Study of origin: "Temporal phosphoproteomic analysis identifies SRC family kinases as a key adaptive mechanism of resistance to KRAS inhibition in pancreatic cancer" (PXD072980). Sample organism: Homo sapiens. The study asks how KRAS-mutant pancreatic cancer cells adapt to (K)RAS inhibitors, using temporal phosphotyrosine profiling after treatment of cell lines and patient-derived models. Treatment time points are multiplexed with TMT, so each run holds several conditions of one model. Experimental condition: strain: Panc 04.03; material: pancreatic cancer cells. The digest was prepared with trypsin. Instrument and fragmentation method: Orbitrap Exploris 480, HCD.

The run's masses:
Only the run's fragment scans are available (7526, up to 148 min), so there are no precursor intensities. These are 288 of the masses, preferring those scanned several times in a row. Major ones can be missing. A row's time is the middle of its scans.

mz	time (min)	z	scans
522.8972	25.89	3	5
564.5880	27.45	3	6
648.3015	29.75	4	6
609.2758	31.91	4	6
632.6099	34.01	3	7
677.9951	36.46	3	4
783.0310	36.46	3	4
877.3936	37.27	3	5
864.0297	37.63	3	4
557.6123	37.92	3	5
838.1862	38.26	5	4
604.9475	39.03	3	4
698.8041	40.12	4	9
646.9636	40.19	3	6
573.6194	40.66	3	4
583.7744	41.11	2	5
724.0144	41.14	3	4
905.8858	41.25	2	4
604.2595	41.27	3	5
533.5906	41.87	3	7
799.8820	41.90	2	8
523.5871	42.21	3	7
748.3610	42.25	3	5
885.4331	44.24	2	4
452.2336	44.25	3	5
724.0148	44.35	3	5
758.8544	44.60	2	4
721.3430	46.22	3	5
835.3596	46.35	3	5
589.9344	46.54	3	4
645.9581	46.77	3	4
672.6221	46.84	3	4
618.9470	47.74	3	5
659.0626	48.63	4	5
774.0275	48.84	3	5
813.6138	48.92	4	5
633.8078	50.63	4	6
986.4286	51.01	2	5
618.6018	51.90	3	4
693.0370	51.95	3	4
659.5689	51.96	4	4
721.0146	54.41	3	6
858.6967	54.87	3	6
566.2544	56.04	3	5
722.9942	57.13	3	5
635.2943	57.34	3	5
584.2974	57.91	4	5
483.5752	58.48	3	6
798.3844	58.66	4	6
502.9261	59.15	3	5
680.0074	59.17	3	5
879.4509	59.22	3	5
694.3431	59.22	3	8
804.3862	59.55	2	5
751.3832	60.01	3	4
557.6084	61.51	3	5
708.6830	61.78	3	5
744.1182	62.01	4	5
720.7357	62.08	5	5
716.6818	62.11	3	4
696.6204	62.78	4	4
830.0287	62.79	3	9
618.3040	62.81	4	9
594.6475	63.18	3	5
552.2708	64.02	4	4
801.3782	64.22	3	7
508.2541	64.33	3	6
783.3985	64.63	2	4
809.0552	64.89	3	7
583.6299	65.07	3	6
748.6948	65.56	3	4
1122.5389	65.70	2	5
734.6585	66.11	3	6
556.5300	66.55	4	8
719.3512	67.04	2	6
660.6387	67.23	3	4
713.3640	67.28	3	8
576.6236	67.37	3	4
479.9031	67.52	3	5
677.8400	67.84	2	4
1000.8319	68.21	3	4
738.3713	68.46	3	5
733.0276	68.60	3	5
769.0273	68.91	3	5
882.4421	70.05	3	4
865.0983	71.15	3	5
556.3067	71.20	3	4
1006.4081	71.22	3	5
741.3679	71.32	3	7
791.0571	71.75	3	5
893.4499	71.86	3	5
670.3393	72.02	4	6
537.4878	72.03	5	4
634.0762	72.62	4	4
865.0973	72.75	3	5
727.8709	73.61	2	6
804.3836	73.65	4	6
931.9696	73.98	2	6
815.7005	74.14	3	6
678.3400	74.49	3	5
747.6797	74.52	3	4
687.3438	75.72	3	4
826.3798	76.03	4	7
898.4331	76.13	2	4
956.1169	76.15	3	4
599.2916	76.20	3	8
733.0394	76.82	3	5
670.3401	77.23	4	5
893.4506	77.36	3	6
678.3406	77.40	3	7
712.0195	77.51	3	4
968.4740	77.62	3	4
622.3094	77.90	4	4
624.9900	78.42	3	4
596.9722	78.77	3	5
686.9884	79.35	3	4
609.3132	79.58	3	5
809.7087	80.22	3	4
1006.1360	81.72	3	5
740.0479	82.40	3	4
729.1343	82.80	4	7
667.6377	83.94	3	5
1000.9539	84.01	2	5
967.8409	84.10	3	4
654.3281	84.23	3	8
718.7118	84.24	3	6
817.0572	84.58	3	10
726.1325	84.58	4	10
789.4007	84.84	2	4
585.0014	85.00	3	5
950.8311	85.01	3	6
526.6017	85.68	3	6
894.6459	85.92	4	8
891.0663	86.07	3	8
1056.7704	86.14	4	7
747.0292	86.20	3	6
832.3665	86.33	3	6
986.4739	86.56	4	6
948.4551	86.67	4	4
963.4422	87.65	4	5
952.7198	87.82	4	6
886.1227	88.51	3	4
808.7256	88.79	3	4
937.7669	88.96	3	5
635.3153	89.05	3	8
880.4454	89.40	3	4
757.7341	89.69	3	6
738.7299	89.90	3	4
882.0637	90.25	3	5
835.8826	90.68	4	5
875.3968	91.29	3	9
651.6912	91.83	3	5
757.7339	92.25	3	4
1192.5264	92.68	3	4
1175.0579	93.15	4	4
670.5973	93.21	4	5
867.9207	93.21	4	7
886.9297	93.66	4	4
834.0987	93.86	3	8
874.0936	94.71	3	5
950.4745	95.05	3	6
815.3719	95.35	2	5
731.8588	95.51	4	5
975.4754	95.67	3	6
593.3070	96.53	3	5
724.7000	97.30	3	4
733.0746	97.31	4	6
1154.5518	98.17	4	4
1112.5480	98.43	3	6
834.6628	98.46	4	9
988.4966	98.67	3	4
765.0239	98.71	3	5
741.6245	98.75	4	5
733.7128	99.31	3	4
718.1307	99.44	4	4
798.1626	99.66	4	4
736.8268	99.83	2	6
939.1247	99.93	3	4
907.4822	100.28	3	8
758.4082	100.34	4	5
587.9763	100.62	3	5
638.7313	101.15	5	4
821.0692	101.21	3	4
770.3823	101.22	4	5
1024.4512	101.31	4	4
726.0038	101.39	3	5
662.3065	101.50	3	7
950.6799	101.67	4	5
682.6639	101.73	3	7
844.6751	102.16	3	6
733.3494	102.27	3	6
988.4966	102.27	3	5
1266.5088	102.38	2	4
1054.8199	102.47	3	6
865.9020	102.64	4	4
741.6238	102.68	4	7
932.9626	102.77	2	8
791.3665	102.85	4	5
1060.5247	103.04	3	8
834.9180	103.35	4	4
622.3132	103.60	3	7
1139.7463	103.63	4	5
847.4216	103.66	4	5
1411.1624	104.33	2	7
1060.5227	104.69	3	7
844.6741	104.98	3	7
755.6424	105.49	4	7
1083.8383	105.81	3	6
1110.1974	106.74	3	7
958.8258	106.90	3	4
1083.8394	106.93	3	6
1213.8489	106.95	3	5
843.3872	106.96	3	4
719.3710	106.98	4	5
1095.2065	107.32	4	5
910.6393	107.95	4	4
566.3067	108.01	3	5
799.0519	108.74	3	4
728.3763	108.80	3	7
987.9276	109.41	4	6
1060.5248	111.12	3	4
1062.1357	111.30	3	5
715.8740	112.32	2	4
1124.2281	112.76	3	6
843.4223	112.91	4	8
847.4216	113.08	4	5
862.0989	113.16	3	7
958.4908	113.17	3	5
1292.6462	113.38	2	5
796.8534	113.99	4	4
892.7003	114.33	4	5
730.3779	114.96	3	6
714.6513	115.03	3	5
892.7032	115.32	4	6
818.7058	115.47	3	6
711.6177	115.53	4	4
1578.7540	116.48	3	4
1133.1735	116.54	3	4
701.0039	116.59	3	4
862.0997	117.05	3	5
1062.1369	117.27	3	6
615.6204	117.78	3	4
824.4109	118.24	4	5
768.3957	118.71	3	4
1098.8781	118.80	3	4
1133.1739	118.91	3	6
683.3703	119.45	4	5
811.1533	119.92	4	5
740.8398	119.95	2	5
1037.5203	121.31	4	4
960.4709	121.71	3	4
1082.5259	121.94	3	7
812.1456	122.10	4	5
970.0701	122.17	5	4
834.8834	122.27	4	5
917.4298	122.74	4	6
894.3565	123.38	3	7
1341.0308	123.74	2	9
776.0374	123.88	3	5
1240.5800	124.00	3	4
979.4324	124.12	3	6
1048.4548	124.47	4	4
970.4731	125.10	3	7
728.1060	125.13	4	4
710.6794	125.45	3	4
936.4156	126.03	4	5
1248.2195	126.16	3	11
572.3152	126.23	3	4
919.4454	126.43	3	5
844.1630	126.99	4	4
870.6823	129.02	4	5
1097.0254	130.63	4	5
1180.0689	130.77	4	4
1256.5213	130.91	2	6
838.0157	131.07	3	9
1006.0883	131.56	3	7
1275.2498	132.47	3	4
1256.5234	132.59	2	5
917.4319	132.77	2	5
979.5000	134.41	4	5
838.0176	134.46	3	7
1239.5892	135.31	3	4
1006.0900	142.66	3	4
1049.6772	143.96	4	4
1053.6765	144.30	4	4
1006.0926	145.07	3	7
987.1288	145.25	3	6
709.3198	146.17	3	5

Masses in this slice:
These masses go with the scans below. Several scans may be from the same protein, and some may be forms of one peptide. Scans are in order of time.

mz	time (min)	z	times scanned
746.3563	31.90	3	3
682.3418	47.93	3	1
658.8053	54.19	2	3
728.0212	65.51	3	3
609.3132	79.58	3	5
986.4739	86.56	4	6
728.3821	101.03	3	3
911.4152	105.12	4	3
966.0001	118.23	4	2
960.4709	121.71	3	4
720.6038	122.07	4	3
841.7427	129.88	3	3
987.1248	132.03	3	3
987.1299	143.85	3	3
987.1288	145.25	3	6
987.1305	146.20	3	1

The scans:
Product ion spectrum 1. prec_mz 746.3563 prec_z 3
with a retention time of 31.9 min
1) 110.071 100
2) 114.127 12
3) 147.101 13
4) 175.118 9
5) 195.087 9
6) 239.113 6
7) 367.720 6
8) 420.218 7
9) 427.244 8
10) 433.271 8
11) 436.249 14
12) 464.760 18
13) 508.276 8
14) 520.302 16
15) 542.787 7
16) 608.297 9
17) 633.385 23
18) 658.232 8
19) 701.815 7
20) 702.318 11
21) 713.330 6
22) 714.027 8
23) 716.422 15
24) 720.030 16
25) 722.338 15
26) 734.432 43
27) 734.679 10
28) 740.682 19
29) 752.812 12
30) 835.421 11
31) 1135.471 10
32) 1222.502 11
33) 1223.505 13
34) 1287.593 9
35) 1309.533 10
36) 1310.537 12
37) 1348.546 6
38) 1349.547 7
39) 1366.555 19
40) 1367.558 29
Marked peaks:
- 110.071: imm. H
- 734.432: b4
- 1367.558: y13 isotope
- 633.385: b3
- 740.682: p-NH3^3
- 1366.555: y13
- 464.760: b6^2
- 520.302: b2
- 716.422: b4-H2O
- 722.338: y7
- 436.249: b5^2
- 1223.505: y11 isotope
- 1310.537: y12 isotope
- 835.421: y8
- 1222.502: y11
- 702.318: b10^2 isotope
- 1309.533: y12
- 1135.471: y10
- 175.118: y1
- 608.297: y6
- 195.087: internal HG
- 433.271: b1
- 427.244: b5-H2O^2
- 508.276: b7^2
- 420.218: y4
- 701.815: b10^2
- 542.787: b8-H2O^2
- 1349.547: y13-H2O isotope
- 1348.546: y13-H2O
- 239.113: internal TH
Peptide call: [TMTpro]-QSLTHGSSGY[Phospho]INSTGSTR
Reliability: 0.99
Other possibilities: none

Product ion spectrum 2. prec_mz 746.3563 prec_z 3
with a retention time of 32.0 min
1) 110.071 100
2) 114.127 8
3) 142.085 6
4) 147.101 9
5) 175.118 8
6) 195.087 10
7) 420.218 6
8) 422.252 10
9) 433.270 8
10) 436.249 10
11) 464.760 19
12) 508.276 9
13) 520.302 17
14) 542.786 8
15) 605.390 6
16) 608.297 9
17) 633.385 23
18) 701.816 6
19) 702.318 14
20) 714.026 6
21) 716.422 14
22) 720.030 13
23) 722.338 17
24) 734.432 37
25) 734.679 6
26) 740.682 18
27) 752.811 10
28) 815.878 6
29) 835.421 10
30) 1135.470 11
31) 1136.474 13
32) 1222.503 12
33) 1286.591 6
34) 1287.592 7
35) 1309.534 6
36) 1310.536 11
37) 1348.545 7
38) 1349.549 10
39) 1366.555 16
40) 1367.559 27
Same precursor as scan 1 and at about the same time. The peaks in common include scan 1's y4, y6, y7, y8, y10, y11, y12 and y13.
Marked peaks:
- 110.071: imm. H
- 734.432: b4
- 633.385: b3
- 464.760: b6^2
- 740.682: p-NH3^3
- 722.338: y7
- 520.302: b2
- 1366.555: y13
- 716.422: b4-H2O
- 1136.474: y10 isotope
- 1222.503: y11
- 1135.470: y10
- 195.087: internal HG
- 1349.549: y13-H2O isotope
- 835.421: y8
- 436.249: b5^2
- 608.297: y6
- 508.276: b7^2
- 542.786: b8-H2O^2
- 175.118: y1
- 433.270: b1
- 1348.545: y13-H2O
- 701.816: b10^2
- 420.218: y4
- 1309.534: y12
- 605.390: a3
Peptide call: [TMTpro]-QSLTHGSSGY[Phospho]INSTGSTR
Reliability: 0.99
Other possibilities: none

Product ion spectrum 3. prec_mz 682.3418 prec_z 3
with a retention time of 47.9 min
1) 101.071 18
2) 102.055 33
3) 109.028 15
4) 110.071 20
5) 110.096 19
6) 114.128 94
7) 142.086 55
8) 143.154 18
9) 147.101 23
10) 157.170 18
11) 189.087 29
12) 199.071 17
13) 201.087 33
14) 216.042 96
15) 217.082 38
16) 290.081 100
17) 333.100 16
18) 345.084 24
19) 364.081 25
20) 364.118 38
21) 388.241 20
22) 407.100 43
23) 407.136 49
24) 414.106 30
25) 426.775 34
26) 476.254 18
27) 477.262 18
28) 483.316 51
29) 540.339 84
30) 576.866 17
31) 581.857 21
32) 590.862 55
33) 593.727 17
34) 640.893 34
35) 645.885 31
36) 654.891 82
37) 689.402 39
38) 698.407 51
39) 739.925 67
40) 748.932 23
Marked peaks:
- 216.042: imm. Y(ph)
- 540.339: b4^2
- 654.891: b6^2
- 739.925: b8-H2O^2
- 590.862: b5^2
- 483.316: b3^2
- 698.407: b7^2
- 689.402: b7-H2O^2
- 426.775: b2^2
- 102.055: imm. E
- 201.087: y2-H2O
- 645.885: b6-H2O^2
- 748.932: b8^2
- 581.857: b5-H2O^2
- 101.071: imm. Q
Peptide call: [TMTpro]-DK[TMTpro]LNTQSTY[Phospho]SEA
Reliability: 0.80
Other possibilities: [TMTpro]-DK[TMTpro]LNTQS[Phospho]TYSEA (prob. 0.10); [TMTpro]-DK[TMTpro]LNTQST[Phospho]YSEA (prob. 0.05)
Same sequence; the site is what is uncertain.

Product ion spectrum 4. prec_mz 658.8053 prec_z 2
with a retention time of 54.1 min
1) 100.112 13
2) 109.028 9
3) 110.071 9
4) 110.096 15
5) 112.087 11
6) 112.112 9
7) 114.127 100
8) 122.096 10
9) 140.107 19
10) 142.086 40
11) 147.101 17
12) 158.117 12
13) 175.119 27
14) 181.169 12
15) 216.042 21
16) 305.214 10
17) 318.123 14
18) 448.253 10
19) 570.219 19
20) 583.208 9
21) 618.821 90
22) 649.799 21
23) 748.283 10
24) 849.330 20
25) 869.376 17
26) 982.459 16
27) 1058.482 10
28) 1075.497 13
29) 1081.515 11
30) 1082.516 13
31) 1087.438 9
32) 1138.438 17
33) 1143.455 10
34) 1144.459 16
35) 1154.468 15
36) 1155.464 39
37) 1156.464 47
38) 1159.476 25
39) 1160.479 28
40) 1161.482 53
Marked peaks:
- 175.119: y1
- 216.042: imm. Y(ph)
- 649.799: p-H2O^2
- 849.330: y6
- 869.376: b4
- 982.459: b5
- 318.123: y2-NH3
- 112.087: imm. R-NH3
- 748.283: y5
- 305.214: tag ion
Peptide call: [TMTpro]-YTGY[Phospho]LC[Carbamidomethyl]R
Reliability: 0.90
Other possibilities: none

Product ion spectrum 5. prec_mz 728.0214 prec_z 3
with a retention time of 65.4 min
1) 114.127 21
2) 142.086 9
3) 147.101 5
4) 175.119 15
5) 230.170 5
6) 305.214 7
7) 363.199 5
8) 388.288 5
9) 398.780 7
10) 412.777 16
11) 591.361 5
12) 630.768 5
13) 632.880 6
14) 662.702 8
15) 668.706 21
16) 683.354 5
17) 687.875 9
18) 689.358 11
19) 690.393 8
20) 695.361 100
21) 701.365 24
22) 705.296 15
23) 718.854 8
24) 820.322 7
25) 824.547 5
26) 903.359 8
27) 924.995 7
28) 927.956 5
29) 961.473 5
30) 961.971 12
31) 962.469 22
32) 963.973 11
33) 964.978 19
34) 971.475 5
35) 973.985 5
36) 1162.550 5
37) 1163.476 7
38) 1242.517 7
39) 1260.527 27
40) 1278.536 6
Marked peaks:
- 695.361: p-H3PO4^3
- 1260.527: y10-H3PO4
- 412.777: b2^2
- 705.296: y5
- 175.119: y1
- 903.359: y7-H3PO4
- 690.393: b7-H3PO4^2
- 820.322: y6
- 305.214: tag ion
- 1163.476: y9-H3PO4
- 632.880: b6-H3PO4^2
- 630.768: y10-H3PO4^2
- 824.547: b2
- 591.361: b5^2
- 363.199: y3
Peptide call: [TMTpro]-SK[TMTpro]PPYT[Phospho]DY[Phospho]VSTR
Reliability: 0.99
Other possibilities: none

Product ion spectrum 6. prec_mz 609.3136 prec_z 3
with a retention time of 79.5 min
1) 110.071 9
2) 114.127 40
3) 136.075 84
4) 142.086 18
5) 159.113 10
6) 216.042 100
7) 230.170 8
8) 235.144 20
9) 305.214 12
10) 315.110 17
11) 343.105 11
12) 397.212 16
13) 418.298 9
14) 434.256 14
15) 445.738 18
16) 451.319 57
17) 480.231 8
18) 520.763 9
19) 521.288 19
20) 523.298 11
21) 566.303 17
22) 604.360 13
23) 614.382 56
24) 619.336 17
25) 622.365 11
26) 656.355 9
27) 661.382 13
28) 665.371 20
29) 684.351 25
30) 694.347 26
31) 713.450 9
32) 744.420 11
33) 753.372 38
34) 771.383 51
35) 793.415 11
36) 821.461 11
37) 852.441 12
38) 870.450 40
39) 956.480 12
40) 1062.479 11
Marked peaks:
- 216.042: imm. Y(ph)
- 136.075: imm. Y
- 451.319: y1
- 771.383: b4
- 870.450: b5
- 753.372: b4-H2O
- 694.347: y2
- 684.351: b3
- 521.288: b2
- 315.110: internal VY[Phospho]-CO
- 397.212: y3^2
- 434.256: b1
- 852.441: b5-H2O
- 305.214: tag ion
- 956.480: y4
- 793.415: y3
- 343.105: internal VY[Phospho]
- 656.355: a3
Peptide call: [TMTpro]-ESYSVYVY[Phospho]K[TMTpro]
Reliability: 0.60
Other possibilities: [TMTpro]-ESYSVY[Phospho]VYK[TMTpro] (prob. 0.40)
Same sequence; the site is what is uncertain.

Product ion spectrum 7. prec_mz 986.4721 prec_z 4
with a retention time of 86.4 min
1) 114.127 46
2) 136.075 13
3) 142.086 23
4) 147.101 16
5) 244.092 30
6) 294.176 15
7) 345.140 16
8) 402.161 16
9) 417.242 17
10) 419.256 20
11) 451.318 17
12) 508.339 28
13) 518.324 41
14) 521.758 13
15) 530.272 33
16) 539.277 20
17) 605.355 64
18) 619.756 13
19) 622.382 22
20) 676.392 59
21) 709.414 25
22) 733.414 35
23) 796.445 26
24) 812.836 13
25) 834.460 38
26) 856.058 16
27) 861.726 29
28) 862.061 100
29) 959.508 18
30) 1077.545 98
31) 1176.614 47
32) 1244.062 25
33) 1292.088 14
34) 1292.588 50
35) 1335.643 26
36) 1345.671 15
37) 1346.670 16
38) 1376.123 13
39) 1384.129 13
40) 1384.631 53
Marked peaks:
- 1077.545: b8
- 605.355: b3
- 676.392: b4
- 1176.614: b9
- 518.324: b2
- 834.460: b6
- 733.414: b5
- 244.092: internal QD
- 861.726: y20^3
- 508.339: y2
- 796.445: y5
- 709.414: y4
- 622.382: y3
- 419.256: b1
- 959.508: y6
- 451.318: y1
- 345.140: internal TQD
- 402.161: internal GTQD
- 1346.670: y10 isotope
- 1345.671: y10
- 1292.088: y20^2
- 136.075: imm. Y
- 1384.129: y22^2
Peptide call: [TMTpro]-NVSAGTQDVPSPPSDY[Phospho]VERVDSPMAYSSNGK[TMTpro]
Reliability: 0.80
Other possibilities: [TMTpro]-NVSAGTQDVPSPPSDYVERVDS[Phospho]PMAYSSNGK[TMTpro] (prob. 0.05)
Same sequence; the site is what is uncertain.

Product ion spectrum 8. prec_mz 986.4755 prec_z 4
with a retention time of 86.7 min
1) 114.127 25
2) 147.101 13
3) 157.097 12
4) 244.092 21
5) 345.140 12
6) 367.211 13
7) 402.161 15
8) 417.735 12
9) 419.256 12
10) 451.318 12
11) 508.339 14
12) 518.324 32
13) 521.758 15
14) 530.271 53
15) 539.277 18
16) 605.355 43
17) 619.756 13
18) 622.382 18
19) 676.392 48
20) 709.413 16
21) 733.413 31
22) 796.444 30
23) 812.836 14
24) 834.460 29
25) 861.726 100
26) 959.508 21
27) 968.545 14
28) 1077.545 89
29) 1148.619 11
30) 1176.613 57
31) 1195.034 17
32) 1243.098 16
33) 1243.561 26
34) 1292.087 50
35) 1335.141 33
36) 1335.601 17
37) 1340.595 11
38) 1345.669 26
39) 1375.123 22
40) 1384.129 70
Marked peaks:
- 861.726: y20^3
- 1077.545: b8
- 1384.129: y22^2
- 1176.613: b9
- 1292.087: y20^2
- 676.392: b4
- 605.355: b3
- 518.324: b2
- 733.413: b5
- 796.444: y5
- 834.460: b6
- 1243.561: y19^2
- 1345.669: y10
- 1375.123: y22-H2O^2
- 959.508: y6
- 244.092: internal QD
- 622.382: y3
- 1195.034: y18^2
- 1335.601: y21^2
- 709.413: y4
- 402.161: internal GTQD
- 508.339: y2
- 451.318: y1
- 419.256: b1
- 345.140: internal TQD
- 1148.619: a9
Peptide call: [TMTpro]-NVSAGTQDVPSPPSDY[Phospho]VERVDSPMAYSSNGK[TMTpro]
Reliability: 0.85
Other possibilities: [TMTpro]-NVSAGTQDVPSPPSDYVERVDS[Phospho]PMAYSSNGK[TMTpro] (prob. 0.05)
Same sequence; the site is what is uncertain.

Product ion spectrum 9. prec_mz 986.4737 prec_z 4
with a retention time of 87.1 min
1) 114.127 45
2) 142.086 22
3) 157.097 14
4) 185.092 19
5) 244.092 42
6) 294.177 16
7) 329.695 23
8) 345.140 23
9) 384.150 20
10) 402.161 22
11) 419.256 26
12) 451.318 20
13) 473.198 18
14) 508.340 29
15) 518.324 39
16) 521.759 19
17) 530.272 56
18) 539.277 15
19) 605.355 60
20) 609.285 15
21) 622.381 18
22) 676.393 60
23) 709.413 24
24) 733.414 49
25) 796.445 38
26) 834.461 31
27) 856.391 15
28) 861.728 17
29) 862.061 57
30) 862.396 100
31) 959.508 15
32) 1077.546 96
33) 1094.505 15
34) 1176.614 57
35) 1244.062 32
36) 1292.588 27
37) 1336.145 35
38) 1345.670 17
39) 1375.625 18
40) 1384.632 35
The same precursor as scan 8 and at about the same time. Shared peaks include that scan's y1, y2, y3, y4, y5, y6, y10 and y20^3.
Marked peaks:
- 1077.546: b8
- 605.355: b3
- 676.393: b4
- 1176.614: b9
- 733.414: b5
- 244.092: internal QD
- 518.324: b2
- 796.445: y5
- 834.461: b6
- 508.340: y2
- 419.256: b1
- 709.413: y4
- 345.140: internal TQD
- 402.161: internal GTQD
- 451.318: y1
- 185.092: internal PS
- 1375.625: y22-NH3^2
- 622.381: y3
- 1345.670: y10
- 861.728: y20^3
- 959.508: y6
- 157.097: internal PS-CO
Peptide call: [TMTpro]-NVSAGTQDVPSPPSDY[Phospho]VERVDSPMAYSSNGK[TMTpro]
Reliability: 0.55
Other possibilities: [TMTpro]-NVSAGTQDVPS[Phospho]PPSDYVERVDSPMAYSSNGK[TMTpro] (prob. 0.25); [TMTpro]-NVSAGTQDVPSPPSDYVERVDS[Phospho]PMAYSSNGK[TMTpro] (prob. 0.10); [TMTpro]-NVSAGTQDVPSPPS[Phospho]DYVERVDSPMAYSSNGK[TMTpro] (prob. 0.10)
Same sequence; the site is what is uncertain.

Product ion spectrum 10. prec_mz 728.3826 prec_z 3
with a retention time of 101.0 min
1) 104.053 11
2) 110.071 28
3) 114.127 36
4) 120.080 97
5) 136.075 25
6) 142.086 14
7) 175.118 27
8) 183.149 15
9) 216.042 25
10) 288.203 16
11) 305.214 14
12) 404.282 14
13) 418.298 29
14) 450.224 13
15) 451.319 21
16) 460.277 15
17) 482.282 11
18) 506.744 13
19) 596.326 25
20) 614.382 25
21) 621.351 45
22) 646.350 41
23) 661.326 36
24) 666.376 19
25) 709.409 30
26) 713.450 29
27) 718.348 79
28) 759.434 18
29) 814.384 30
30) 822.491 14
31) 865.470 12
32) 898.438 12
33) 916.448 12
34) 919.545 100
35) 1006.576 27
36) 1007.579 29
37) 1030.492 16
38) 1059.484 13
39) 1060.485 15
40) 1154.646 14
Marked peaks:
- 919.545: y8
- 120.080: imm. F
- 718.348: b3
- 661.326: b2
- 709.409: y6
- 1007.579: y9 isotope
- 418.298: b1
- 110.071: imm. H
- 175.118: y1
- 1006.576: y9
- 596.326: y5
- 136.075: imm. Y
- 216.042: imm. Y(ph)
- 1030.492: b6
- 460.277: y8^2
- 822.491: y7
- 305.214: tag ion
- 898.438: b5-H2O
- 916.448: b5
- 482.282: y4
Peptide call: [TMTpro]-LY[Phospho]GPTNFSPIINHVAR
Reliability: 0.99
Other possibilities: none

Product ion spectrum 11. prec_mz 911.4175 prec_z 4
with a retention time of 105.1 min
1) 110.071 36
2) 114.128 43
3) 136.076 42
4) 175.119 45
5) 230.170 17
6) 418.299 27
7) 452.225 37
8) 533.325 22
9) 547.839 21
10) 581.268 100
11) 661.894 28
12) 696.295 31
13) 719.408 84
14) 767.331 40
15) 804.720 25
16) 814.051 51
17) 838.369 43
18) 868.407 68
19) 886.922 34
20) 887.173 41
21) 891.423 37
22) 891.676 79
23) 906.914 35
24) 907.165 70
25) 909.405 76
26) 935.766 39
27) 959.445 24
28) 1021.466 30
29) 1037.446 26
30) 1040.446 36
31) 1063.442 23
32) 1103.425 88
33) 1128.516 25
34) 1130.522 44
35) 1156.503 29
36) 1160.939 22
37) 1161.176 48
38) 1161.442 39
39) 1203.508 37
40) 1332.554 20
Marked peaks:
- 581.268: y4
- 1103.425: y17^2
- 719.408: b7^2
- 909.405: y8
- 907.165: p-NH3^4
- 868.407: b15^3
- 814.051: b14^3
- 175.119: y1
- 838.369: y7
- 136.076: imm. Y
- 887.173: p-H3PO4^4 isotope
- 767.331: y6
- 935.766: b17^3
- 1161.442: y18^2 isotope
- 1203.508: y10
- 452.225: y3
- 1040.446: y9
- 906.914: p-H2O^4
- 886.922: p-H3PO4^4
- 696.295: y5
- 1021.466: b20^3
- 661.894: b6^2
- 418.299: b1
- 1037.446: y22^3
- 959.445: b18^3
- 1160.939: y18^2
- 533.325: b2
- 547.839: b4^2
- 1332.554: y11
Peptide call: [TMTpro]-LDK[TMTpro]ELDDY[Phospho]REESEEYMAAADEYNR
Reliability: 0.70
Other possibilities: [TMTpro]-LDK[TMTpro]ELDDYREES[Phospho]EEYMAAADEYNR (prob. 0.30)
Same sequence; the site is what is uncertain.

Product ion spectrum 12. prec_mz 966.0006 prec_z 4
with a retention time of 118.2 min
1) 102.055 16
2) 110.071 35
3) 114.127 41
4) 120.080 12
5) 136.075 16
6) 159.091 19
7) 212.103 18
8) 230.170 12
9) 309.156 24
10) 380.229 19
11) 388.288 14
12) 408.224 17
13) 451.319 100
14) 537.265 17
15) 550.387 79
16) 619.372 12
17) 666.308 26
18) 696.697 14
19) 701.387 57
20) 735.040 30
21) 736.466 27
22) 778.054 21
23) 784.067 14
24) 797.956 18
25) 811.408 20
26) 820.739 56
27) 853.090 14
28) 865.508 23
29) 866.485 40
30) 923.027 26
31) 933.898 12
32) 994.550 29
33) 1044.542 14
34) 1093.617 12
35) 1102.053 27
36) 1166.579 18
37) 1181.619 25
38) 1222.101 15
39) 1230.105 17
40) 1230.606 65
Marked peaks:
- 451.319: y1
- 550.387: y2
- 1230.606: b14^2
- 701.387: y9^2
- 820.739: b14^3
- 866.485: b9^2
- 110.071: imm. H
- 735.040: b12^3
- 994.550: y5
- 1102.053: b12^2
- 736.466: y3
- 923.027: b10^2
- 666.308: internal PPNVEE
- 309.156: internal PPN
- 865.508: y4
- 778.054: b13^3
- 811.408: y20^4
- 159.091: imm. W
- 797.956: b8^2
- 212.103: internal PN
- 1166.579: b13^2
- 537.265: internal PPNVE
- 408.224: internal PPNV
- 102.055: imm. E
- 136.075: imm. Y
- 1222.101: b14-NH3^2
- 853.090: b15^3
- 1044.542: b11^2
- 696.697: b11^3
- 1093.617: y6
- 619.372: b3
Peptide call: [TMTpro]-SNILWDK[TMTpro]EHIY[Phospho]DEQPPNVEEWVK[TMTpro]
Reliability: 0.99
Other possibilities: none

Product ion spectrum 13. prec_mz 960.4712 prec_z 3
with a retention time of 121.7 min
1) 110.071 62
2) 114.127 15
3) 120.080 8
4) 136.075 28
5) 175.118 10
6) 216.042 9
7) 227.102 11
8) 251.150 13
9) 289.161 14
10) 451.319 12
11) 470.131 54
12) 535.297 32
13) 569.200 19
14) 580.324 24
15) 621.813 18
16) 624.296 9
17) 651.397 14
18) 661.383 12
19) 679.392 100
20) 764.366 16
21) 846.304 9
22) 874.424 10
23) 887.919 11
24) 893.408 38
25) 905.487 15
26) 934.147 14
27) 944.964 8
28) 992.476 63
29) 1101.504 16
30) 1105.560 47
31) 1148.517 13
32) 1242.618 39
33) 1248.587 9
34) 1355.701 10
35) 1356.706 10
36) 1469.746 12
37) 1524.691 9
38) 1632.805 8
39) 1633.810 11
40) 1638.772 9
Marked peaks:
- 679.392: b4
- 992.476: y9
- 110.071: imm. H
- 470.131: internal PEY[Phospho]
- 1105.560: y10
- 1242.618: y11
- 893.408: y8
- 535.297: y5
- 136.075: imm. Y
- 580.324: b3
- 569.200: internal VPEY[Phospho]
- 621.813: y11^2
- 764.366: y7
- 905.487: b6
- 651.397: a4
- 289.161: y3
- 251.150: internal LH
- 1148.517: b7
- 661.383: b4-H2O
- 1469.746: y13
- 1633.810: y14 isotope
- 887.919: b12^2
- 227.102: internal PE
- 175.118: y1
- 1356.706: y12 isotope
- 1355.701: y12
- 216.042: imm. Y(ph)
- 1524.691: b10
- 846.304: internal PEY[Phospho]VYN
- 120.080: imm. F
- 1632.805: y14
Peptide call: [TMTpro]-TSSVPEY[Phospho]VYNLHLVENDFVGGR
Reliability: 0.99
Other possibilities: none

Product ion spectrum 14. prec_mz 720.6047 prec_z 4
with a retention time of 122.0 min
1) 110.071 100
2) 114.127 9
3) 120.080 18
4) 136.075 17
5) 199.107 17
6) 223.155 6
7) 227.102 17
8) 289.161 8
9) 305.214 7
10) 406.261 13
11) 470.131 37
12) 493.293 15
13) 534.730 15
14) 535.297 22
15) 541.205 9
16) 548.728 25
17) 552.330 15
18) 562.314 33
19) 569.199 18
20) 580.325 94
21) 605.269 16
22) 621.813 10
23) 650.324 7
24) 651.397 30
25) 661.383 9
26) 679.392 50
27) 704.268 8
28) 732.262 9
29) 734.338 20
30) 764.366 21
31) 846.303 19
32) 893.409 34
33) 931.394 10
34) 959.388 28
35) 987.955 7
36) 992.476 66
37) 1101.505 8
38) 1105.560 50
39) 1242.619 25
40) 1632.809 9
Same neutral mass as scan 13, at another charge and at about the same time. Recurring here: scan 13's y5, y7, y8, y9, y10, y11, y11^2 and y14.
Marked peaks:
- 110.071: imm. H
- 580.325: b3
- 992.476: y9
- 1105.560: y10
- 679.392: b4
- 470.131: internal PEY[Phospho]
- 893.409: y8
- 562.314: b3-H2O
- 651.397: a4
- 1242.619: y11
- 535.297: y5
- 764.366: y7
- 734.338: y18^3
- 846.303: internal PEY[Phospho]VYN
- 120.080: imm. F
- 569.199: internal VPEY[Phospho]
- 199.107: internal PE-CO
- 136.075: imm. Y
- 227.102: internal PE
- 493.293: b2
- 552.330: a3
- 406.261: b1
- 621.813: y11^2
- 661.383: b4-H2O
- 732.262: internal PEY[Phospho]VY
- 1632.809: y14
- 289.161: y3
- 650.324: y6
- 987.955: y16^2
- 305.214: tag ion
Peptide call: [TMTpro]-TSSVPEY[Phospho]VYNLHLVENDFVGGR
Reliability: 0.90
Other possibilities: [TMTpro]-TSSVPEYVY[Phospho]NLHLVENDFVGGR (prob. 0.10)
Same sequence; the site is what is uncertain.

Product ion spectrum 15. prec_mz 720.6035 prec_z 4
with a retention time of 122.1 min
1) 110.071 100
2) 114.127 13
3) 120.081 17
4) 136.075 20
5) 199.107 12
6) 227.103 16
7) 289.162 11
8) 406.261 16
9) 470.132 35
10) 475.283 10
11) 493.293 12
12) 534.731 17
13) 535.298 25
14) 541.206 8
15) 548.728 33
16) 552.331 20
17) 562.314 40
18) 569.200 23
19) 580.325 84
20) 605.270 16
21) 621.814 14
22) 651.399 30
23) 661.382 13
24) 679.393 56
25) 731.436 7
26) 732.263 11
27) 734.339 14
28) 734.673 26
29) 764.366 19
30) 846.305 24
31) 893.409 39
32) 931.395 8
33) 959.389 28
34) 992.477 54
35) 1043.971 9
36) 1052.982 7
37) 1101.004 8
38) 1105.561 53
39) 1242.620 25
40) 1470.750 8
The same precursor as scan 14 and at about the same time. Shared peaks include scan 14's y5, y7, y8, y9, y10, y11, y11^2 and y18^3.
Marked peaks:
- 110.071: imm. H
- 580.325: b3
- 679.393: b4
- 992.477: y9
- 1105.561: y10
- 562.314: b3-H2O
- 893.409: y8
- 470.132: internal PEY[Phospho]
- 651.399: a4
- 734.673: y18^3 isotope
- 535.298: y5
- 1242.620: y11
- 846.305: internal PEY[Phospho]VYN
- 569.200: internal VPEY[Phospho]
- 552.331: a3
- 136.075: imm. Y
- 764.366: y7
- 120.081: imm. F
- 227.103: internal PE
- 406.261: b1
- 734.339: y18^3
- 621.814: y11^2
- 661.382: b4-H2O
- 493.293: b2
- 199.107: internal PE-CO
- 289.162: y3
- 732.263: internal PEY[Phospho]VY
- 475.283: b2-H2O
- 1043.971: y17-NH3^2
- 1101.004: y18^2
Peptide call: [TMTpro]-TSSVPEY[Phospho]VYNLHLVENDFVGGR
Reliability: 0.65
Other possibilities: [TMTpro]-TSSVPEYVY[Phospho]NLHLVENDFVGGR (prob. 0.35)
Same sequence; the site is what is uncertain.

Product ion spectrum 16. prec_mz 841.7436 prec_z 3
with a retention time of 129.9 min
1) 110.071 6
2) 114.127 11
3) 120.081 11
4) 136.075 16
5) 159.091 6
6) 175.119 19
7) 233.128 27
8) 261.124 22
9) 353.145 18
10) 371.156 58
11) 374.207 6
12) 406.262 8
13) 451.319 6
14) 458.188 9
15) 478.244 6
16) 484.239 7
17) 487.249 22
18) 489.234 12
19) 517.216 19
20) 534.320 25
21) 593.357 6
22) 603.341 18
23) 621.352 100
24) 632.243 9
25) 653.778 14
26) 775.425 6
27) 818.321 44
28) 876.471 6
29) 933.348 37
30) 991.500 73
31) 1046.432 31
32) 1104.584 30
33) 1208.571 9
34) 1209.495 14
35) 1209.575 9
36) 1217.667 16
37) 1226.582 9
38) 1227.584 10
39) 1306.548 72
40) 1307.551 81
Marked peaks:
- 621.352: b3
- 1307.551: y9 isotope
- 991.500: b7
- 1306.548: y9
- 371.156: internal PGTD
- 818.321: y5
- 933.348: y6
- 1046.432: y7
- 1104.584: b8
- 233.128: internal PY-CO
- 534.320: b2
- 261.124: internal PY
- 175.119: y1
- 517.216: y3
- 603.341: b3-H2O
- 136.075: imm. Y
- 1217.667: b9
- 653.778: y9^2
- 1209.495: y8
- 489.234: internal PYLD
- 632.243: y4
- 406.262: b1
- 484.239: internal PGTDL
- 593.357: a3
- 775.425: b5
- 374.207: internal LPY
- 159.091: imm. W
- 876.471: b6
Peptide call: [TMTpro]-TQSPGTDLLPYLDWDY[Phospho]VR
Reliability: 0.99
Other possibilities: none

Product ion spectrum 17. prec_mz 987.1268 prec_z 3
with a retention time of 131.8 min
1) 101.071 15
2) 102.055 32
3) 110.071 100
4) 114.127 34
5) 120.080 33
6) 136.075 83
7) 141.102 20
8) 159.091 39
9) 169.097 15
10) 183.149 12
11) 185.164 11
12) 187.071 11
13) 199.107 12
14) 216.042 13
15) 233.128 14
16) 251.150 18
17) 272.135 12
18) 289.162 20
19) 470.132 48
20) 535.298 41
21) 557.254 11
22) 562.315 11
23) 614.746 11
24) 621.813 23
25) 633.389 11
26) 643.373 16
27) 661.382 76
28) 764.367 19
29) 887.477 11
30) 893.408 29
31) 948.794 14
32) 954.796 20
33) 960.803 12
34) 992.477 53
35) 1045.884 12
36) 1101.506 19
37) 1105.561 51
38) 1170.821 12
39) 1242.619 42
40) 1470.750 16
Marked peaks:
- 110.071: imm. H
- 136.075: imm. Y
- 661.382: b4-H3PO4
- 992.477: y9
- 1105.561: y10
- 470.132: internal PEY[Phospho]
- 1242.619: y11
- 535.298: y5
- 120.080: imm. F
- 102.055: imm. E
- 893.408: y8
- 621.813: y11^2
- 289.162: y3
- 764.367: y7
- 251.150: internal LH
- 216.042: imm. Y(ph)
- 272.135: y3-NH3
- 887.477: b6-H3PO4
- 562.315: b3-H3PO4
Peptide call: [TMTpro]-TSS[Phospho]VPEY[Phospho]VYNLHLVENDFVGGR
Reliability: 0.30
Other possibilities: [TMTpro]-T[Phospho]SSVPEY[Phospho]VYNLHLVENDFVGGR (prob. 0.25); [TMTpro]-TS[Phospho]SVPEY[Phospho]VYNLHLVENDFVGGR (prob. 0.25)
Same sequence; the site is what is uncertain.

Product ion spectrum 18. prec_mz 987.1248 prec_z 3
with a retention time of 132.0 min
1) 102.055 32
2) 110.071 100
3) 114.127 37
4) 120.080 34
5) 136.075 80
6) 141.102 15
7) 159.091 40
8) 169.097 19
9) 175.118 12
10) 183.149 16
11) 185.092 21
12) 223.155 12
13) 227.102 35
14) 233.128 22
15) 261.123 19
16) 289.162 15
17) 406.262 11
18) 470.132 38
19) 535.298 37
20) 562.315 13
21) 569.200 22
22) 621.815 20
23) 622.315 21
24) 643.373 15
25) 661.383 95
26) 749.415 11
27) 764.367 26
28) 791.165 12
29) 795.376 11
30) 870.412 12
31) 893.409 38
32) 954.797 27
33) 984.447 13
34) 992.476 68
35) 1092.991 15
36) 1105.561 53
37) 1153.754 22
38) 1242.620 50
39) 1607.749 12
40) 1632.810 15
Against scan 13, this peptide measures about 79.96 Da heavier. The peaks in common include that scan's y5, y7, y8, y9, y10, y11, y11^2 and y14.
Marked peaks:
- 110.071: imm. H
- 661.383: b4-H3PO4
- 136.075: imm. Y
- 992.476: y9
- 1105.561: y10
- 1242.620: y11
- 470.132: internal PEY[Phospho]
- 893.409: y8
- 535.298: y5
- 227.102: internal PE
- 120.080: imm. F
- 102.055: imm. E
- 764.367: y7
- 569.200: internal VPEY[Phospho]
- 622.315: y11^2 isotope
- 621.815: y11^2
- 1632.810: y14
- 289.162: y3
- 562.315: b3-H3PO4
- 984.447: b13^2
- 175.118: y1
- 406.262: b1
Peptide call: [TMTpro]-TSS[Phospho]VPEY[Phospho]VYNLHLVENDFVGGR
Reliability: 0.60
Other possibilities: [TMTpro]-TS[Phospho]SVPEY[Phospho]VYNLHLVENDFVGGR (prob. 0.35)
Same sequence; the site is what is uncertain.

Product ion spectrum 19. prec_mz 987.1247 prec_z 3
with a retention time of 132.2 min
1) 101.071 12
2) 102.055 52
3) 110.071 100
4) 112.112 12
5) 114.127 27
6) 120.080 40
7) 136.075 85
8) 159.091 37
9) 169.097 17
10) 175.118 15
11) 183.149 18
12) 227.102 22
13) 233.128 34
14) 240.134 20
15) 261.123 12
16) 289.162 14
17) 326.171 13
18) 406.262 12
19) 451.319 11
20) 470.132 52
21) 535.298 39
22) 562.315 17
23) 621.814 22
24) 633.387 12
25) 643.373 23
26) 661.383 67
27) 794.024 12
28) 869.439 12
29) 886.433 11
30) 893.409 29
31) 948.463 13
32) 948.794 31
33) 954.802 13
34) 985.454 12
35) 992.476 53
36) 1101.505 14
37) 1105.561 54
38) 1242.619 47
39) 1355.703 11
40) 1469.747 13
Compared with scan 13, this peptide measures about 79.96 Da heavier. Shared peaks include that scan's y5, y8, y9, y10, y11, y11^2, y12 and y13. Moved by the same mass: that scan's b6 to 985.454.
Marked peaks:
- 110.071: imm. H
- 136.075: imm. Y
- 661.383: b4-H3PO4
- 1105.561: y10
- 992.476: y9
- 470.132: internal PEY[Phospho]
- 102.055: imm. E
- 1242.619: y11
- 120.080: imm. F
- 535.298: y5
- 893.409: y8
- 621.814: y11^2
- 227.102: internal PE
- 562.315: b3-H3PO4
- 175.118: y1
- 289.162: y3
- 326.171: internal VPE
- 1469.747: y13
- 406.262: b1
- 985.454: b6
- 1355.703: y12
Peptide call: [TMTpro]-TSS[Phospho]VPEY[Phospho]VYNLHLVENDFVGGR
Reliability: 0.55
Other possibilities: [TMTpro]-TS[Phospho]SVPEY[Phospho]VYNLHLVENDFVGGR (prob. 0.30); [TMTpro]-TSS[Phospho]VPEYVY[Phospho]NLHLVENDFVGGR (prob. 0.10)
Same sequence; the site is what is uncertain.

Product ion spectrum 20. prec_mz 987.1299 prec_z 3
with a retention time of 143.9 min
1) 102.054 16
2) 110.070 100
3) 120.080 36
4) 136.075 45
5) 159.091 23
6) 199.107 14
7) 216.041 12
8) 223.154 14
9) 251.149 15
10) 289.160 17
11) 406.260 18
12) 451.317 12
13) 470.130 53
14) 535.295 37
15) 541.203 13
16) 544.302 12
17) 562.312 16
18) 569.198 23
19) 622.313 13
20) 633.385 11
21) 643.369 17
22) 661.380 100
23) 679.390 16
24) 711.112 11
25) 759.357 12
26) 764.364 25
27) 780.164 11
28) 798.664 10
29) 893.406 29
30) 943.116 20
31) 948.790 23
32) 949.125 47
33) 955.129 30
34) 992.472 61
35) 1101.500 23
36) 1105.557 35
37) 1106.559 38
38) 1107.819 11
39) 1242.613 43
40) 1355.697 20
Marked peaks:
- 110.070: imm. H
- 661.380: b4-H3PO4
- 992.472: y9
- 470.130: internal PEY[Phospho]
- 136.075: imm. Y
- 1242.613: y11
- 1106.559: y10 isotope
- 535.295: y5
- 120.080: imm. F
- 1105.557: y10
- 893.406: y8
- 764.364: y7
- 569.198: internal VPEY[Phospho]
- 1355.697: y12
- 406.260: b1
- 289.160: y3
- 102.054: imm. E
- 562.312: b3-H3PO4
- 251.149: internal LH
- 223.154: internal LH-CO
- 759.357: b4
- 216.041: imm. Y(ph)
Peptide call: [TMTpro]-TSS[Phospho]VPEY[Phospho]VYNLHLVENDFVGGR
Reliability: 0.40
Other possibilities: [TMTpro]-TS[Phospho]SVPEY[Phospho]VYNLHLVENDFVGGR (prob. 0.30); [TMTpro]-TSSVPEY[Phospho]VY[Phospho]NLHLVENDFVGGR (prob. 0.20); [TMTpro]-TSS[Phospho]VPEYVY[Phospho]NLHLVENDFVGGR (prob. 0.05)
Same sequence; the site is what is uncertain.

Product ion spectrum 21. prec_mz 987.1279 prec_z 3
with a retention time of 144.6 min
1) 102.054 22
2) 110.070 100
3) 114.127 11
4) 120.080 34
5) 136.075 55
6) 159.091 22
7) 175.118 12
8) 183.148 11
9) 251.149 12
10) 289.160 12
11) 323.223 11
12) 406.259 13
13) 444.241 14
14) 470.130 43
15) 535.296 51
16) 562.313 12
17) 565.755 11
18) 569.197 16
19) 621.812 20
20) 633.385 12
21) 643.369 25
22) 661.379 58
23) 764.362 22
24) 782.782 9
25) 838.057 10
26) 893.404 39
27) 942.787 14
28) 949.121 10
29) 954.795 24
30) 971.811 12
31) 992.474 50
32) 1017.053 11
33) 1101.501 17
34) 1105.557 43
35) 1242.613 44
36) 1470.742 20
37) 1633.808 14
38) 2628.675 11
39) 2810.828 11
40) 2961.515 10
Against scan 13, this peptide measures about 79.97 Da heavier. The peaks in common include scan 13's y3, y5, y7, y8, y9, y10, y11 and y11^2.
Marked peaks:
- 110.070: imm. H
- 661.379: b4-H3PO4
- 136.075: imm. Y
- 535.296: y5
- 992.474: y9
- 1242.613: y11
- 470.130: internal PEY[Phospho]
- 1105.557: y10
- 893.404: y8
- 120.080: imm. F
- 102.054: imm. E
- 764.362: y7
- 621.812: y11^2
- 569.197: internal VPEY[Phospho]
- 406.259: b1
- 175.118: y1
- 289.160: y3
- 251.149: internal LH
- 562.313: b3-H3PO4
Peptide call: [TMTpro]-TSS[Phospho]VPEY[Phospho]VYNLHLVENDFVGGR
Reliability: 0.60
Other possibilities: [TMTpro]-TS[Phospho]SVPEY[Phospho]VYNLHLVENDFVGGR (prob. 0.30)
Same sequence; the site is what is uncertain.

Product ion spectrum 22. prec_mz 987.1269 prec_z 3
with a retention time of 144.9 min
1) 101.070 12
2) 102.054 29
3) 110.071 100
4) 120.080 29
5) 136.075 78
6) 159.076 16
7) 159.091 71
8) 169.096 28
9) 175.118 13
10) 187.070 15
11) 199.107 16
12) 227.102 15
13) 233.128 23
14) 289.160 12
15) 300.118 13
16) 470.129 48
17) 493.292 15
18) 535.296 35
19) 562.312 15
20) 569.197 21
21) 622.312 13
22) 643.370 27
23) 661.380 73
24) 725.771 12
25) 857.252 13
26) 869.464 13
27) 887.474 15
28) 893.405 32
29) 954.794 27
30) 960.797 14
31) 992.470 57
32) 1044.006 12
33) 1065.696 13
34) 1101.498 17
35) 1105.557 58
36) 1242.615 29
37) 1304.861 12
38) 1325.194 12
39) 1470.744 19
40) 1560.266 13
Marked peaks:
- 110.071: imm. H
- 136.075: imm. Y
- 661.380: b4-H3PO4
- 1105.557: y10
- 992.470: y9
- 470.129: internal PEY[Phospho]
- 535.296: y5
- 893.405: y8
- 1242.615: y11
- 102.054: imm. E
- 120.080: imm. F
- 569.197: internal VPEY[Phospho]
- 199.107: internal PE-CO
- 562.312: b3-H3PO4
- 887.474: b6-H3PO4
- 227.102: internal PE
- 493.292: b2
- 175.118: y1
- 289.160: y3
Peptide call: [TMTpro]-TSS[Phospho]VPEY[Phospho]VYNLHLVENDFVGGR
Reliability: 0.50
Other possibilities: [TMTpro]-TSS[Phospho]VPEYVY[Phospho]NLHLVENDFVGGR (prob. 0.40); [TMTpro]-TSSVPEY[Phospho]VY[Phospho]NLHLVENDFVGGR (prob. 0.05)
Same sequence; the site is what is uncertain.

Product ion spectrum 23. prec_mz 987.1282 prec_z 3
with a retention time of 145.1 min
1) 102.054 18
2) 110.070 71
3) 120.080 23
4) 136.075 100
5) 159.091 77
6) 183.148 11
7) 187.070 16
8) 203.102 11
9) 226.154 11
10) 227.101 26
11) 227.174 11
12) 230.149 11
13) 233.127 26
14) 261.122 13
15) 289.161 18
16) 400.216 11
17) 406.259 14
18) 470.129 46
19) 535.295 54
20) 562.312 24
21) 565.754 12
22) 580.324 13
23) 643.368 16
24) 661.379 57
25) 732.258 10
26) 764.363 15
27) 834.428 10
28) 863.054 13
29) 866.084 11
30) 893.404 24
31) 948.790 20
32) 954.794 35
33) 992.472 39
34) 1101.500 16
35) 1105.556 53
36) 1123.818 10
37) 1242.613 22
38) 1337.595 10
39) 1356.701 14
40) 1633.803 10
Compared with scan 13, this peptide measures about 79.97 Da heavier. Shared peaks include that scan's b3, y3, y5, y7, y8, y9, y10 and y11.
Marked peaks:
- 136.075: imm. Y
- 110.070: imm. H
- 661.379: b4-H2O
- 535.295: y5
- 1105.556: y10
- 470.129: internal PEY[Phospho]
- 992.472: y9
- 227.101: internal PE
- 893.404: y8
- 562.312: b3-H2O
- 120.080: imm. F
- 1242.613: y11
- 289.161: y3
- 102.054: imm. E
- 764.363: y7
- 406.259: b1
- 580.324: b3
Peptide call: [TMTpro]-TSSVPEY[Phospho]VY[Phospho]NLHLVENDFVGGR
Reliability: 0.55
Other possibilities: [TMTpro]-TSS[Phospho]VPEY[Phospho]VYNLHLVENDFVGGR (prob. 0.20); [TMTpro]-TS[Phospho]SVPEY[Phospho]VYNLHLVENDFVGGR (prob. 0.10)
Same sequence; the site is what is uncertain.

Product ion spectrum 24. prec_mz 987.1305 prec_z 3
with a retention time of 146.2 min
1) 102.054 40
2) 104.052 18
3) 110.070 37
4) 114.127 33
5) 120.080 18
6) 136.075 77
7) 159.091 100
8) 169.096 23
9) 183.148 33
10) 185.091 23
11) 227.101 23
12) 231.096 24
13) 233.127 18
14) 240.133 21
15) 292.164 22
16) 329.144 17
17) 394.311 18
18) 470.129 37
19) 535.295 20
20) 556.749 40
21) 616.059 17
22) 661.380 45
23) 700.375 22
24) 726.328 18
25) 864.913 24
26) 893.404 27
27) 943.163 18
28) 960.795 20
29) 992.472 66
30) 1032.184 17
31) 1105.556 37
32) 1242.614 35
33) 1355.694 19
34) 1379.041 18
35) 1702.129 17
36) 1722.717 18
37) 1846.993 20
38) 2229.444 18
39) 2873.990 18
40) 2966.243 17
Marked peaks:
- 136.075: imm. Y
- 992.472: y9
- 661.380: b4-H3PO4
- 102.054: imm. E
- 1105.556: y10
- 470.129: internal PEY[Phospho]
- 110.070: imm. H
- 1242.614: y11
- 893.404: y8
- 535.295: y5
- 1355.694: y12
- 120.080: imm. F
Peptide call: [TMTpro]-TSS[Phospho]VPEY[Phospho]VYNLHLVENDFVGGR
Reliability: 0.30
Other possibilities: [TMTpro]-TS[Phospho]SVPEY[Phospho]VYNLHLVENDFVGGR (prob. 0.25); [TMTpro]-T[Phospho]SSVPEY[Phospho]VYNLHLVENDFVGGR (prob. 0.15); [TMTpro]-TSSVPEY[Phospho]VY[Phospho]NLHLVENDFVGGR (prob. 0.10)
Same sequence; the site is what is uncertain.

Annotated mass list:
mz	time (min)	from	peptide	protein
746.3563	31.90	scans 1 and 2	[TMTpro]-QSLTHGSSGY[Phospho]INSTGSTR	COL17A1
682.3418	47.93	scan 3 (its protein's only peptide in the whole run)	[TMTpro]-DK[TMTpro]LNTQSTY[Phospho]SEA (site uncertain)	NRP1 (rests on one peptide)
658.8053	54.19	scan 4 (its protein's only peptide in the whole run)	[TMTpro]-YTGY[Phospho]LC[Carbamidomethyl]R	PAXIP1 (rests on one peptide)
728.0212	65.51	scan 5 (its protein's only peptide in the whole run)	[TMTpro]-SK[TMTpro]PPYT[Phospho]DY[Phospho]VSTR	CILK1 (rests on one peptide)
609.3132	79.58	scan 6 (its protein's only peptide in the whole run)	[TMTpro]-ESYSVYVY[Phospho]K[TMTpro] (site uncertain)	H2BC5 (or a close relative) (rests on one peptide)
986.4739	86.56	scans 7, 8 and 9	[TMTpro]-NVSAGTQDVPSPPSDY[Phospho]VERVDSPMAYSSNGK[TMTpro] (site uncertain)	OCLN
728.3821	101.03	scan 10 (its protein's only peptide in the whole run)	[TMTpro]-LY[Phospho]GPTNFSPIINHVAR	CPNE3 (rests on one peptide)
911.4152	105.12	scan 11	[TMTpro]-LDK[TMTpro]ELDDY[Phospho]REESEEYMAAADEYNR (site uncertain)	OCLN
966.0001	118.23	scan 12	[TMTpro]-SNILWDK[TMTpro]EHIY[Phospho]DEQPPNVEEWVK[TMTpro]	OCLN
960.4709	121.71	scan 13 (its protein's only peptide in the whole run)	[TMTpro]-TSSVPEY[Phospho]VYNLHLVENDFVGGR	PKP2 (rests on one peptide)
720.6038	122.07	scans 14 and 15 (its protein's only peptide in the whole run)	[TMTpro]-TSSVPEY[Phospho]VYNLHLVENDFVGGR (site uncertain)	PKP2 (rests on one peptide)
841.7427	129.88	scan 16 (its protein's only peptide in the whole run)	[TMTpro]-TQSPGTDLLPYLDWDY[Phospho]VR	SHROOM1 (rests on one peptide)
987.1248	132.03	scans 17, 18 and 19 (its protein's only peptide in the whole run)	[TMTpro]-TSS[Phospho]VPEY[Phospho]VYNLHLVENDFVGGR (site uncertain)	PKP2 (rests on one peptide)
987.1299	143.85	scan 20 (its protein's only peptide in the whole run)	[TMTpro]-TSS[Phospho]VPEY[Phospho]VYNLHLVENDFVGGR (site uncertain)	PKP2 (rests on one peptide)
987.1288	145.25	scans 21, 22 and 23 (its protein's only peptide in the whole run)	[TMTpro]-TSS[Phospho]VPEY[Phospho]VYNLHLVENDFVGGR (site uncertain)	PKP2 (rests on one peptide)
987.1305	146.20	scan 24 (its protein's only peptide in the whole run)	[TMTpro]-TSS[Phospho]VPEY[Phospho]VYNLHLVENDFVGGR (only a guess)	PKP2, if the peptide is right (rests on one peptide)

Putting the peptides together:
- Scans 7, 8, 9, 11 and 12: 3 peptides of Occludin (OCLN, Q16625). These scans cover residues 277-330 and 460-483 of its 522 residues.